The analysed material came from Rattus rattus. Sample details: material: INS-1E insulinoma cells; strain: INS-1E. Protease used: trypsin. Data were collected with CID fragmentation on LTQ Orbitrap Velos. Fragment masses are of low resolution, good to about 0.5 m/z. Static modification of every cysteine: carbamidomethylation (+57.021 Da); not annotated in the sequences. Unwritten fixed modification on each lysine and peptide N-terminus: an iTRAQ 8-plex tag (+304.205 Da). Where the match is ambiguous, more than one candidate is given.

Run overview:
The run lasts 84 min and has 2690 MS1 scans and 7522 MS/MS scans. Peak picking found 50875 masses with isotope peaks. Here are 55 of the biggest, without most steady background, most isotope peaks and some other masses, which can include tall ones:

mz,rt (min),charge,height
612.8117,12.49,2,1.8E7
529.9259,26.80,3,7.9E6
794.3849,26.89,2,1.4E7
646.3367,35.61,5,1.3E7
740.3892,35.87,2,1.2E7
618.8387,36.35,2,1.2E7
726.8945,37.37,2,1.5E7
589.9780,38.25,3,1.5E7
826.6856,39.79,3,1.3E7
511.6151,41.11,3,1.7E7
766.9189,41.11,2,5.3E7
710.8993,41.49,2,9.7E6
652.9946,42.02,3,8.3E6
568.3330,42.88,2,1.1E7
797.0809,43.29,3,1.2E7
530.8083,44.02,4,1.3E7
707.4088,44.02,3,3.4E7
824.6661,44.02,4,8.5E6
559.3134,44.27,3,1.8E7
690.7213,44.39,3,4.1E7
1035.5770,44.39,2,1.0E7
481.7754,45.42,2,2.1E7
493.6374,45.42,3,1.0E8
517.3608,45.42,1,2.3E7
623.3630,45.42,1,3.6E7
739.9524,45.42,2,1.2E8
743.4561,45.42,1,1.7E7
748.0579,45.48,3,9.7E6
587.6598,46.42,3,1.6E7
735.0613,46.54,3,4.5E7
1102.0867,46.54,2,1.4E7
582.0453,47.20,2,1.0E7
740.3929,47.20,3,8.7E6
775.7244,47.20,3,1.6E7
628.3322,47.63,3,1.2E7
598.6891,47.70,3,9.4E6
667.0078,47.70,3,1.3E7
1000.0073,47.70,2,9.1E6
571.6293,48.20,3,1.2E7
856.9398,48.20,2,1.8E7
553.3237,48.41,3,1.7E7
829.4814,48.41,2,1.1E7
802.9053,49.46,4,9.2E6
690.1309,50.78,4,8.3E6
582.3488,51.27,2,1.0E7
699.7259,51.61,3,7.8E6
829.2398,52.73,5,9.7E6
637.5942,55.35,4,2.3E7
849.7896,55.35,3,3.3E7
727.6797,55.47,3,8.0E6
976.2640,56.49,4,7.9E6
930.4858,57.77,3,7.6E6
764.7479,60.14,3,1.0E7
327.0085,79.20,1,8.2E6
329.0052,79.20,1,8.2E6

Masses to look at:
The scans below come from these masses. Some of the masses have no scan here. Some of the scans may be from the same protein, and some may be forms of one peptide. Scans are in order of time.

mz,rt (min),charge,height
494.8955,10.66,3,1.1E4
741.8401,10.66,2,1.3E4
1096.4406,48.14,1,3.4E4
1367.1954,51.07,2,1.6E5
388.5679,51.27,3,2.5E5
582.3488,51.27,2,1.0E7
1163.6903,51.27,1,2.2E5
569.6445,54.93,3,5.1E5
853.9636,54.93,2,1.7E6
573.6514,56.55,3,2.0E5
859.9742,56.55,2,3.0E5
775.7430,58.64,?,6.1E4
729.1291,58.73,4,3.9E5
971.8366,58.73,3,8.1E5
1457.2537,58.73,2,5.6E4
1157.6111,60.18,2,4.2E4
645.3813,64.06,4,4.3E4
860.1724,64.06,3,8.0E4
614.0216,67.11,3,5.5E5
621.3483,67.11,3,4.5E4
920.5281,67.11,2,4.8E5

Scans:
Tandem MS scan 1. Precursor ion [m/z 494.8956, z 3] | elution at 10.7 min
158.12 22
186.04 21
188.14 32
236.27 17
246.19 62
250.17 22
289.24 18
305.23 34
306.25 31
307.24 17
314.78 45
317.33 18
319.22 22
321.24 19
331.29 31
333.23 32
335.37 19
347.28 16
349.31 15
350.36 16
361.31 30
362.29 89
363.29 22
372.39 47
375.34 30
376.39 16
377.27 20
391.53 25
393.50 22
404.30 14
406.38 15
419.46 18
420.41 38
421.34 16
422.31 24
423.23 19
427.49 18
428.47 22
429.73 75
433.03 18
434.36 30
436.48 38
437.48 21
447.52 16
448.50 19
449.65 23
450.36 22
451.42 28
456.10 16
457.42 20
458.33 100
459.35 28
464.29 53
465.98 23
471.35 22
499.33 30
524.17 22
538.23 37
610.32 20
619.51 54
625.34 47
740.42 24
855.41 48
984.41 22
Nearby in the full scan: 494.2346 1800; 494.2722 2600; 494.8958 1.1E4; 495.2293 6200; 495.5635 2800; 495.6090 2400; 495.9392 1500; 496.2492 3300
Top candidate: GHEDDSYEAR [99%]
From: Activity-dependent neuroprotector homeobox protein (Adnp, Q9JKL8, Rattus norvegicus)
What each peak is:
m/z 158.12: y1-NH3
m/z 188.14: y3^2
m/z 246.19: y2
m/z 250.17: b2^2
m/z 314.78: b3^2
m/z 362.29: b1
m/z 363.29: b1 iso1
m/z 372.39: b4^2
m/z 375.34: y3
m/z 428.47: y7^2
m/z 429.73: b5^2
m/z 464.29: b6-H2O^2
m/z 471.35: a2
m/z 499.33: b2
m/z 538.23: y4
m/z 610.32: b3-H2O or b8-H2O^2
m/z 619.51: b8^2
m/z 625.34: y5
m/z 740.42: y6
m/z 855.41: y7
m/z 984.41: y8

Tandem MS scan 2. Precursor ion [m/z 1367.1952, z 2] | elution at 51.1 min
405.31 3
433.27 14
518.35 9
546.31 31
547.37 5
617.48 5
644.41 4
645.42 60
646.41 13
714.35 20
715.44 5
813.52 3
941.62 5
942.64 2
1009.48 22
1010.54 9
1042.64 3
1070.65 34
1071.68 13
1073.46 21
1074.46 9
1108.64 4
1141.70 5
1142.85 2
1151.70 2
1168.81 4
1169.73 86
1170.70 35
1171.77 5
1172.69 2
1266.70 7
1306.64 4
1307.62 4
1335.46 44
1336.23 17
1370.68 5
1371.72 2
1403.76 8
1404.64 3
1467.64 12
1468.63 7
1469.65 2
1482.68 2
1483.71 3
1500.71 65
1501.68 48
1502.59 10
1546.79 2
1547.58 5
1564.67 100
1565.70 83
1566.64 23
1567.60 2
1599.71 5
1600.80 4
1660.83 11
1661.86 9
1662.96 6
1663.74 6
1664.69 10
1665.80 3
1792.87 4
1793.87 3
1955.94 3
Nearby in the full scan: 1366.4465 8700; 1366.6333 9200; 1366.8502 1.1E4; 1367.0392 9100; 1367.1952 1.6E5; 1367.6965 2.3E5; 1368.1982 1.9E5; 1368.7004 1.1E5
Top candidate: GAIVPAQEVPPPTVPM[Oxidation]DYSW[Dioxidation]AR [75%]; GAIVPAQEVPPPTVP[Oxidation]MDYSW[Dioxidation]AR [10%]; none of these [15%]
The peaks do not settle the modification site.
From: ATP-citrate synthase (Acly, P16638, Rattus norvegicus)
What each peak is (top candidate):
m/z 405.31: a2
m/z 433.27: b2
m/z 518.35: a3
m/z 546.31: b3
m/z 547.37: b3 iso1
m/z 617.48: a4
m/z 645.42: b4
m/z 646.41: b4 iso1
m/z 714.35: y5
m/z 715.44: y5 iso1
m/z 813.52: b6
m/z 941.62: b7
m/z 942.64: b7 iso1
m/z 1042.64: a8
m/z 1070.65: b8
m/z 1071.68: b8 iso1
m/z 1073.46: y8
m/z 1074.46: y8 iso1
m/z 1141.70: a9
m/z 1151.70: b9-H2O
m/z 1169.73: b9
m/z 1170.70: b9 iso1
m/z 1266.70: b10
m/z 1370.68: y11
m/z 1371.72: y11 iso1
m/z 1467.64: y12
m/z 1468.63: y12 iso1
m/z 1546.79: y13-H2O
m/z 1547.58: y13-NH3
m/z 1564.67: y13
m/z 1565.70: y13 iso1
m/z 1660.83: b14
m/z 1661.86: b14 iso1
m/z 1792.87: y15
m/z 1793.87: y15 iso1

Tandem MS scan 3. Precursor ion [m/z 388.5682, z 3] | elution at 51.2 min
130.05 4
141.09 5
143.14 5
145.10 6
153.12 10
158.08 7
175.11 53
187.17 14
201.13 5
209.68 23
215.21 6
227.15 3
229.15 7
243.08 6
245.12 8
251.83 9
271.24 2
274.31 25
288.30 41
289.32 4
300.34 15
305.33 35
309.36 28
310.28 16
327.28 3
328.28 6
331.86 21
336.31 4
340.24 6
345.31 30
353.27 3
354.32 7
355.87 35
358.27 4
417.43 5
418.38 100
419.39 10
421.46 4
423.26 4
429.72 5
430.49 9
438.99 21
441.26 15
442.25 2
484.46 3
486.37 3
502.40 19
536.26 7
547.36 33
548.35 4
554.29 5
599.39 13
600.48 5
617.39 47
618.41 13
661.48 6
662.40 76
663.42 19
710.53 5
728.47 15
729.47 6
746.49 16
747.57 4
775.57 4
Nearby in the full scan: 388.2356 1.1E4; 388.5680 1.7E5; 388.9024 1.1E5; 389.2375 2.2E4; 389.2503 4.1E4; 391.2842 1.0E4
Top candidate: LEDLTLR [98%]
From: Hypoxia up-regulated protein 1 (Hyou1, Q63617, Rattus norvegicus)
What each peak is:
m/z 175.11: y1
m/z 209.68: b1^2
m/z 251.83: y4^2
m/z 271.24: y2-NH3
m/z 274.31: b2^2
m/z 288.30: y2
m/z 300.34: y5-H2O^2
m/z 309.36: y5^2
m/z 331.86: b3^2
m/z 418.38: b1
m/z 419.39: b1 iso1
m/z 438.99: b5^2
m/z 502.40: y4
m/z 547.36: b2
m/z 548.35: b2 iso1
m/z 599.39: y5-H2O
m/z 600.48: y5-H2O iso1
m/z 617.39: y5
m/z 618.41: y5 iso1
m/z 662.40: b3
m/z 663.42: b3 iso1
m/z 728.47: y6-H2O
m/z 746.49: y6
m/z 747.57: y6 iso1
m/z 775.57: b4

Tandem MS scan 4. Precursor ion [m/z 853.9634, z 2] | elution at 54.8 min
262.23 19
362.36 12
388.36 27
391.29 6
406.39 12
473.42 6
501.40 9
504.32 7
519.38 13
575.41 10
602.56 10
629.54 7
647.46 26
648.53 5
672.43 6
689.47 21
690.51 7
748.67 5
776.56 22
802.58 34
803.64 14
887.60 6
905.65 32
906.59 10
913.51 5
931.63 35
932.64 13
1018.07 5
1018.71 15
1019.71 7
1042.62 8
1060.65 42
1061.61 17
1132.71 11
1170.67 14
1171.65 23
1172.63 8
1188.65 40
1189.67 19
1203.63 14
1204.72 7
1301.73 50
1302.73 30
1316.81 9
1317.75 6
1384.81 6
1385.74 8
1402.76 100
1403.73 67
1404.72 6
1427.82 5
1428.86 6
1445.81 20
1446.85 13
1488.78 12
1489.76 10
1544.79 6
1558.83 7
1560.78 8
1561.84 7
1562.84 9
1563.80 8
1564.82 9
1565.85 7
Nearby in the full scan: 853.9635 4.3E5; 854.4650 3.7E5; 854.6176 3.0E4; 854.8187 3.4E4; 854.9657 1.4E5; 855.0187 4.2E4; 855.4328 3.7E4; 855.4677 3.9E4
Top candidate: TLQEEINALESR [99%]
From: Prefoldin subunit 4 (Pfdn4, M0R5N4, Rattus norvegicus)
What each peak is:
m/z 262.23: y2
m/z 391.29: y3
m/z 406.39: b1
m/z 501.40: b2-H2O
m/z 504.32: y4
m/z 519.38: b2
m/z 575.41: y5
m/z 629.54: b3-H2O
m/z 647.46: b3
m/z 648.53: b3 iso1
m/z 672.43: y6-NH3
m/z 689.47: y6
m/z 690.51: y6 iso1
m/z 748.67: a4
m/z 776.56: b4
m/z 802.58: y7
m/z 803.64: y7 iso1
m/z 887.60: b5-H2O
m/z 905.65: b5
m/z 906.59: b5 iso1
m/z 913.51: y8-H2O
m/z 931.63: y8
m/z 932.64: y8 iso1
m/z 1018.71: b6
m/z 1019.71: b6 iso1
m/z 1042.62: y9-H2O
m/z 1060.65: y9
m/z 1061.61: y9 iso1
m/z 1132.71: b7
m/z 1170.67: y10-H2O
m/z 1171.65: y10-NH3
m/z 1172.63: y10-NH3 iso1
m/z 1188.65: y10
m/z 1189.67: y10 iso1
m/z 1203.63: b8
m/z 1204.72: b8 iso1
m/z 1301.73: y11
m/z 1302.73: y11 iso1
m/z 1316.81: b9
m/z 1317.75: b9 iso1
m/z 1427.82: b10-H2O
m/z 1428.86: b10-NH3
m/z 1445.81: b10
m/z 1446.85: b10 iso1

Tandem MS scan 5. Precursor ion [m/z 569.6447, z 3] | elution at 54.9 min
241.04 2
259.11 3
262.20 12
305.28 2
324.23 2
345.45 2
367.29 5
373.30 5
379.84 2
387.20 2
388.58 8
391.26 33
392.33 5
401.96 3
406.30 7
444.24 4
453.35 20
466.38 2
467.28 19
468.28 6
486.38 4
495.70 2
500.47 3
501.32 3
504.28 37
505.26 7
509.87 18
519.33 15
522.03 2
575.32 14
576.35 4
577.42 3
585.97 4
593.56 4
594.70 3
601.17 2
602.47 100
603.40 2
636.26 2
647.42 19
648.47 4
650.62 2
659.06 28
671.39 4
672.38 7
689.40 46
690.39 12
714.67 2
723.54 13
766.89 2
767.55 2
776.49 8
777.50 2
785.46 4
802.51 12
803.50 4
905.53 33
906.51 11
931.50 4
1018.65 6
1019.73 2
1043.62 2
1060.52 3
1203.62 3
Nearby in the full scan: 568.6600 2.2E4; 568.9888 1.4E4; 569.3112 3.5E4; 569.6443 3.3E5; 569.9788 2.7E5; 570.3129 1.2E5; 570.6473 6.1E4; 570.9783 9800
Same neutral mass as scan 4, at another charge and at about the same time. The peaks in common include scan 4's y2, y3, y4, y5, y6, y7, y8 and y9.
Top candidate: TLQEEINALESR [99%]
From: Prefoldin subunit 4 (Pfdn4, M0R5N4, Rattus norvegicus)
What each peak is:
m/z 262.20: y2
m/z 345.45: y6^2
m/z 373.30: y3-H2O
m/z 391.26: y3
m/z 392.33: y3 iso1
m/z 401.96: y7^2
m/z 406.30: b1
m/z 453.35: b5^2
m/z 486.38: y4-H2O
m/z 504.28: y4
m/z 505.26: y4 iso1
m/z 509.87: b6^2
m/z 519.33: b2
m/z 575.32: y5
m/z 576.35: y5 iso1
m/z 602.47: b8^2
m/z 647.42: b3
m/z 648.47: b3 iso1
m/z 659.06: b9^2
m/z 671.39: y6-H2O
m/z 672.38: y6-NH3
m/z 689.40: y6
m/z 690.39: y6 iso1
m/z 723.54: b10^2
m/z 776.49: b4
m/z 777.50: b4 iso1
m/z 785.46: y7-NH3
m/z 802.51: y7
m/z 803.50: y7 iso1
m/z 905.53: b5
m/z 906.51: b5 iso1
m/z 931.50: y8
m/z 1018.65: b6
m/z 1019.73: b6 iso1
m/z 1060.52: y9
m/z 1203.62: b8

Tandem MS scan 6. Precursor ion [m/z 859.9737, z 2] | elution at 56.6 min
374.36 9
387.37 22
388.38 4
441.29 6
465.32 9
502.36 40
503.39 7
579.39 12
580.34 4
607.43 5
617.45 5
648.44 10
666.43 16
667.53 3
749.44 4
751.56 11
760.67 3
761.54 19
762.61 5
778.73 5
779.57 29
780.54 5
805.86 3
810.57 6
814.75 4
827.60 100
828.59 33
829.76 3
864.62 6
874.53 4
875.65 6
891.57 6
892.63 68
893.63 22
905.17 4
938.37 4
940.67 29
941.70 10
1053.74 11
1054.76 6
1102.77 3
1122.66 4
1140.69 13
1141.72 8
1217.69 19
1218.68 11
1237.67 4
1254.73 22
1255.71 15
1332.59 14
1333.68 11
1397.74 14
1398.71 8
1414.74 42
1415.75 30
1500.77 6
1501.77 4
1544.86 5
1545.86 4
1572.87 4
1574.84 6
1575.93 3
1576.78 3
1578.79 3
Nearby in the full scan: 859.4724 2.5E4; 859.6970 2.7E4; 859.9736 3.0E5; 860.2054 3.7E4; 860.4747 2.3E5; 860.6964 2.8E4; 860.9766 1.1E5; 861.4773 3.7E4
Top candidate: CNSLLPLDDIVR [99%]
From: Inositol 1,4,5-trisphosphate-gated calcium channel ITPR1 (Itpr1, P29994, Rattus norvegicus) (or a close relative)
What each peak is:
m/z 387.37: y3
m/z 388.38: y3 iso1
m/z 465.32: b1
m/z 502.36: y4
m/z 503.39: y4 iso1
m/z 579.39: b2
m/z 580.34: b2 iso1
m/z 617.45: y5
m/z 648.44: b3-H2O
m/z 666.43: b3
m/z 667.53: b3 iso1
m/z 751.56: a4
m/z 761.54: b4-H2O
m/z 779.57: b4
m/z 780.54: b4 iso1
m/z 810.57: y7-NH3
m/z 827.60: y7
m/z 828.59: y7 iso1
m/z 864.62: a5
m/z 874.53: b5-H2O
m/z 875.65: b5-NH3
m/z 892.63: b5
m/z 893.63: b5 iso1
m/z 940.67: y8
m/z 941.70: y8 iso1
m/z 1053.74: y9
m/z 1054.76: y9 iso1
m/z 1102.77: b7
m/z 1122.66: y10-H2O
m/z 1140.69: y10
m/z 1141.72: y10 iso1
m/z 1217.69: b8
m/z 1218.68: b8 iso1
m/z 1254.73: y11
m/z 1255.71: y11 iso1
m/z 1544.86: b11
m/z 1545.86: b11 iso1

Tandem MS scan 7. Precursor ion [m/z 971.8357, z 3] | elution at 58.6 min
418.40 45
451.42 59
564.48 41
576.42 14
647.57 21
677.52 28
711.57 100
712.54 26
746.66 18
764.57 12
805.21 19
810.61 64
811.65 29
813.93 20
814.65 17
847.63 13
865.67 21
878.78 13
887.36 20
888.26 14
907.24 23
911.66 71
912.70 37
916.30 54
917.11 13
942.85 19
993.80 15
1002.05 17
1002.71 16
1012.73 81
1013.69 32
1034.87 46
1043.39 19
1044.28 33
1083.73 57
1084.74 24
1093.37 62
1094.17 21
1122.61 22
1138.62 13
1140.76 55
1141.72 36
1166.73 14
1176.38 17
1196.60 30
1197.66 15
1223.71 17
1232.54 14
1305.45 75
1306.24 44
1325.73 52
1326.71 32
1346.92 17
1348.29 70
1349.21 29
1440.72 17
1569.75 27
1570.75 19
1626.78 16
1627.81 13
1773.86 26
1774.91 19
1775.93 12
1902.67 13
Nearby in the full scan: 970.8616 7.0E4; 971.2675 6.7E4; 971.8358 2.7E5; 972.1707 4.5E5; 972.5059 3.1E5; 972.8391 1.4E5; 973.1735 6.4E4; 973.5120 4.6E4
Top candidate: LSATSTW[Dioxidation]LEDEGFGATTVM[Oxidation]LK [85%]; none of these [15%]
From: Hypoxia up-regulated protein 1 (Hyou1, Q63617, Rattus norvegicus)
What each peak is:
m/z 418.40: b1
m/z 451.42: y1
m/z 564.48: y2
m/z 576.42: b3
m/z 677.52: b4
m/z 711.57: y3
m/z 712.54: y3 iso1
m/z 764.57: b5
m/z 805.21: b12-H2O^2
m/z 810.61: y4
m/z 811.65: y4 iso1
m/z 813.93: b12^2
m/z 847.63: b6-H2O
m/z 865.67: b6
m/z 878.78: b13-H2O^2
m/z 887.36: b13^2
m/z 907.24: b14-H2O^2 or y14-H2O^2
m/z 911.66: y5
m/z 912.70: y5 iso1
m/z 916.30: y14^2 or b14^2
m/z 1002.05: b16^2
m/z 1012.73: y6
m/z 1013.69: y6 iso1
m/z 1083.73: y7
m/z 1084.74: y7 iso1
m/z 1093.37: b18-H2O^2
m/z 1140.76: y8
m/z 1141.72: y8 iso1
m/z 1166.73: b19-H2O^2
m/z 1232.54: b20^2
m/z 1325.73: b9
m/z 1326.71: b9 iso1
m/z 1440.72: b10
m/z 1569.75: b11
m/z 1570.75: b11 iso1
m/z 1626.78: b12
m/z 1627.81: b12 iso1
m/z 1773.86: b13
m/z 1774.91: b13 iso1

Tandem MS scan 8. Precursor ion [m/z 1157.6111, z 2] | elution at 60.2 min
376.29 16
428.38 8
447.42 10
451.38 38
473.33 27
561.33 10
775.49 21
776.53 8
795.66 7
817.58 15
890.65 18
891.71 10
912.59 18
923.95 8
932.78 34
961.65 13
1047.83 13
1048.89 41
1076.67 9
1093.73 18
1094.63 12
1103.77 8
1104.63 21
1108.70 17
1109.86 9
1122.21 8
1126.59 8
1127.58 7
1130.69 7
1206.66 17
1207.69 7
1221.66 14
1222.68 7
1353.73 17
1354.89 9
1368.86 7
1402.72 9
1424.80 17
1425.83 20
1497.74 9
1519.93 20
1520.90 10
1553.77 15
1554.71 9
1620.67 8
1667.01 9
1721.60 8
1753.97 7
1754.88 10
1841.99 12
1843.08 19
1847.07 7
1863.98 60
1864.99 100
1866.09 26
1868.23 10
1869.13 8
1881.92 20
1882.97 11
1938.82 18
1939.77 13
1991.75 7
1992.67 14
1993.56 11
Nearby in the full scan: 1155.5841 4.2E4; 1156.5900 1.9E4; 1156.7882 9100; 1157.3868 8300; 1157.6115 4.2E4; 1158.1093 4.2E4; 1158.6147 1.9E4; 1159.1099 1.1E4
Top candidate: AANSLEAFIFETQDK plus a sodium ion in place of a proton (+21.982 Da), site not determined [90%]
From: Hypoxia up-regulated protein 1 (Hyou1, Q63617, Rattus norvegicus)
What each peak is:
m/z 376.29: b1
m/z 447.42: b2
m/z 451.38: y1
m/z 561.33: b3
m/z 795.66: y4
m/z 890.65: b6
m/z 891.71: b6 iso1
m/z 961.65: b7
m/z 1076.67: y6-NH3
m/z 1093.73: y6
m/z 1094.63: y6 iso1
m/z 1108.70: b8
m/z 1109.86: b8 iso1
m/z 1206.66: y7
m/z 1207.69: y7 iso1
m/z 1221.66: b9
m/z 1222.68: b9 iso1
m/z 1353.73: y8
m/z 1354.89: y8 iso1
m/z 1368.86: b10
m/z 1424.80: y9
m/z 1519.93: b11
m/z 1520.90: b11 iso1
m/z 1553.77: y10
m/z 1554.71: y10 iso1
m/z 1667.01: y11
m/z 1753.97: y12
m/z 1847.07: b14-NH3
m/z 1863.98: b14

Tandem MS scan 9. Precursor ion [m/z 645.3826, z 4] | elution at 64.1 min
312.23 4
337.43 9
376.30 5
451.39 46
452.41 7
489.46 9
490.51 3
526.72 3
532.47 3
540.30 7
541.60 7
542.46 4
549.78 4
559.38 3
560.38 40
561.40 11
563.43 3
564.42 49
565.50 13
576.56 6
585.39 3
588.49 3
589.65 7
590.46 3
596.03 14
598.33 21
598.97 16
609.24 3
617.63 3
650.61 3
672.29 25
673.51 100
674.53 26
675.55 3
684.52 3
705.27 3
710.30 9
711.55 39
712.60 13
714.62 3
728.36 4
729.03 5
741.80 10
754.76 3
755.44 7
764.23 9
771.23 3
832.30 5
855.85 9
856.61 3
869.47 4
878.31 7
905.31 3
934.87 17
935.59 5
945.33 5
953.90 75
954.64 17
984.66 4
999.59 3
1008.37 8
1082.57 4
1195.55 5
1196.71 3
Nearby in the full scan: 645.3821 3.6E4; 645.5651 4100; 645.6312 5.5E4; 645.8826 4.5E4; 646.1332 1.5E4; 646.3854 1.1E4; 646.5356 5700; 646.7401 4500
Top candidate: AIAIPVDLDSQVNNLFLK [99%]
From: Inositol 1,4,5-trisphosphate-gated calcium channel ITPR1 (Itpr1, P29994, Rattus norvegicus)
What each peak is:
m/z 337.43: b4^2
m/z 376.30: b1
m/z 451.39: y1
m/z 452.41: y1 iso1
m/z 489.46: b2
m/z 490.51: b2 iso1
m/z 532.47: a3
m/z 560.38: b3
m/z 561.40: b3 iso1
m/z 564.42: y2
m/z 565.50: y2 iso1
m/z 650.61: b10^2
m/z 673.51: b4
m/z 674.53: b4 iso1
m/z 711.55: y3
m/z 712.60: y3 iso1
m/z 714.62: b11^2
m/z 741.80: y10^2
m/z 764.23: b12^2
m/z 855.85: y12^2
m/z 905.31: y13^2
m/z 934.87: b15^2
m/z 953.90: y14^2
m/z 984.66: b7

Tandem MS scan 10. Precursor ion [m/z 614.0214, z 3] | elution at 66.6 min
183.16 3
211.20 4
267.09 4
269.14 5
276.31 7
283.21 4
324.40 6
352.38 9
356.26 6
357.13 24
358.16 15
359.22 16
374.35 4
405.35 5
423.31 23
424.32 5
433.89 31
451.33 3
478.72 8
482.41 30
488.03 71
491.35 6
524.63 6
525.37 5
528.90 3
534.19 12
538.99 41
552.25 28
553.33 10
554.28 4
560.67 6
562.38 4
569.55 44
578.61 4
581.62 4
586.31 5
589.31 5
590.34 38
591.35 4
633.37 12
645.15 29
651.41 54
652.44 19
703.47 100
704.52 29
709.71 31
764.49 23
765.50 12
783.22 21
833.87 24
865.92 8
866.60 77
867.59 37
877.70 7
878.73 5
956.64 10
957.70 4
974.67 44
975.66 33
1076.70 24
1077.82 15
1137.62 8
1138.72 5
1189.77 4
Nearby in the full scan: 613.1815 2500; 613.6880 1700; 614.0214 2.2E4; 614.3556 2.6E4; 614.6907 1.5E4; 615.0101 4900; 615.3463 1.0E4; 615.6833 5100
Top candidate: DAVIYPILVEFTR [99%]
From: Hypoxia up-regulated protein 1 (Hyou1, Q63617, Rattus norvegicus)
What each peak is:
m/z 276.31: y2
m/z 352.38: b4^2
m/z 405.35: y3-H2O
m/z 423.31: y3
m/z 424.32: y3 iso1
m/z 433.89: b5^2
m/z 482.41: b6^2
m/z 488.03: y8^2
m/z 491.35: b2
m/z 538.99: b7^2
m/z 552.25: y4
m/z 553.33: y4 iso1
m/z 562.38: a3
m/z 569.55: y9^2
m/z 590.34: b3
m/z 591.35: b3 iso1
m/z 633.37: y5-H2O
m/z 645.15: b9^2
m/z 651.41: y5
m/z 652.44: y5 iso1
m/z 703.47: b4
m/z 704.52: b4 iso1
m/z 709.71: b10^2
m/z 764.49: y6
m/z 765.50: y6 iso1
m/z 783.22: b11^2
m/z 833.87: b12^2
m/z 866.60: b5
m/z 867.59: b5 iso1
m/z 877.70: y7
m/z 878.73: y7 iso1
m/z 956.64: y8-H2O
m/z 957.70: y8-H2O iso1
m/z 974.67: y8
m/z 975.66: y8 iso1
m/z 1076.70: b7
m/z 1077.82: b7 iso1
m/z 1137.62: y9
m/z 1138.72: y9 iso1
m/z 1189.77: b8

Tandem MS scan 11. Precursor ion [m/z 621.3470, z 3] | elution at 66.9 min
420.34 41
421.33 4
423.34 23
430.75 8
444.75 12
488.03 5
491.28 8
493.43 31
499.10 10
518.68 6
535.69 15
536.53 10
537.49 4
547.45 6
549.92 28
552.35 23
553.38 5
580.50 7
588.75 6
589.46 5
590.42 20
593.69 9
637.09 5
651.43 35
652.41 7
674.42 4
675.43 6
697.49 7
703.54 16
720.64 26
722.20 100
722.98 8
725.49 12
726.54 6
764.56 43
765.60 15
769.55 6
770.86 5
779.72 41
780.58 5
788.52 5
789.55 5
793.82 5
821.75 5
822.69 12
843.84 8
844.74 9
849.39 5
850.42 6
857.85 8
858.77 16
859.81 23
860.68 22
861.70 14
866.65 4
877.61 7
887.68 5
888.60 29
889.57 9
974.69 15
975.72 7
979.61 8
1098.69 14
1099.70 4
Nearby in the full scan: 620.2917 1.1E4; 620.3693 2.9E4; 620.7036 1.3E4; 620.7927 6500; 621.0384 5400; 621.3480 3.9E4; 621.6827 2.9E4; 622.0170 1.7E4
Top candidate: unassigned

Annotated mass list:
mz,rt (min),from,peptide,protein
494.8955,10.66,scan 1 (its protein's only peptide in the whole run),GHEDDSYEAR,Adnp (rests on one peptide)
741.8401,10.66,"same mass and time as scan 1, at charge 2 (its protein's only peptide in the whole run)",GHEDDSYEAR,Adnp (rests on one peptide)
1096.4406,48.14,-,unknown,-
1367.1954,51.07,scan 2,GAIVPAQEVPPPTVPM[Oxidation]DYSW[Dioxidation]AR (site uncertain),Acly
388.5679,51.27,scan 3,LEDLTLR,Hyou1
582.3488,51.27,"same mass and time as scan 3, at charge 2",LEDLTLR,Hyou1
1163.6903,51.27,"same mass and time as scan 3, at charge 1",LEDLTLR,Hyou1
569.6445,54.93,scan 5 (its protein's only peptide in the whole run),TLQEEINALESR,Pfdn4 (rests on one peptide)
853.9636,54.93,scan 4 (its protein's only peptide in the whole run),TLQEEINALESR,Pfdn4 (rests on one peptide)
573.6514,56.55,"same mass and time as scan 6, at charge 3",CNSLLPLDDIVR,Itpr1 (or a close relative)
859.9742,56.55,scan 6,CNSLLPLDDIVR,Itpr1 (or a close relative)
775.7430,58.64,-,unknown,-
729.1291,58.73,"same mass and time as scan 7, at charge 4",LSATSTW[Dioxidation]LEDEGFGATTVM[Oxidation]LK,Hyou1
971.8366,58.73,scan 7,LSATSTW[Dioxidation]LEDEGFGATTVM[Oxidation]LK,Hyou1
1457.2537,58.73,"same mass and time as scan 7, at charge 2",LSATSTW[Dioxidation]LEDEGFGATTVM[Oxidation]LK,Hyou1
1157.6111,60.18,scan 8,"AANSLEAFIFETQDK, carrying a sodium ion in place of a proton (+21.982 Da) at an undetermined site",Hyou1
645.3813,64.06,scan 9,AIAIPVDLDSQVNNLFLK,Itpr1
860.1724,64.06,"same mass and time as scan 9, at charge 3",AIAIPVDLDSQVNNLFLK,Itpr1
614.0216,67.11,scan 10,DAVIYPILVEFTR,Hyou1
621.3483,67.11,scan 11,unknown,-
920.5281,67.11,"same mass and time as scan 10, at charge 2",DAVIYPILVEFTR,Hyou1

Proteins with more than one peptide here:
- Scans 3, 7, 8 and 10: 4 peptides of Hypoxia up-regulated protein 1 (Hyou1, Q63617, Rattus norvegicus). These scans cover residues 439-451, 723-729, 739-753 and 775-795 of its 999 residues.
- Scans 6 and 9: 2 peptides of Inositol 1,4,5-trisphosphate-gated calcium channel ITPR1 (Itpr1, P29994, Rattus norvegicus). These scans cover residues 1397-1408 and 1548-1565 of its 2750 residues. 1 of the peptides could also come from a close relative.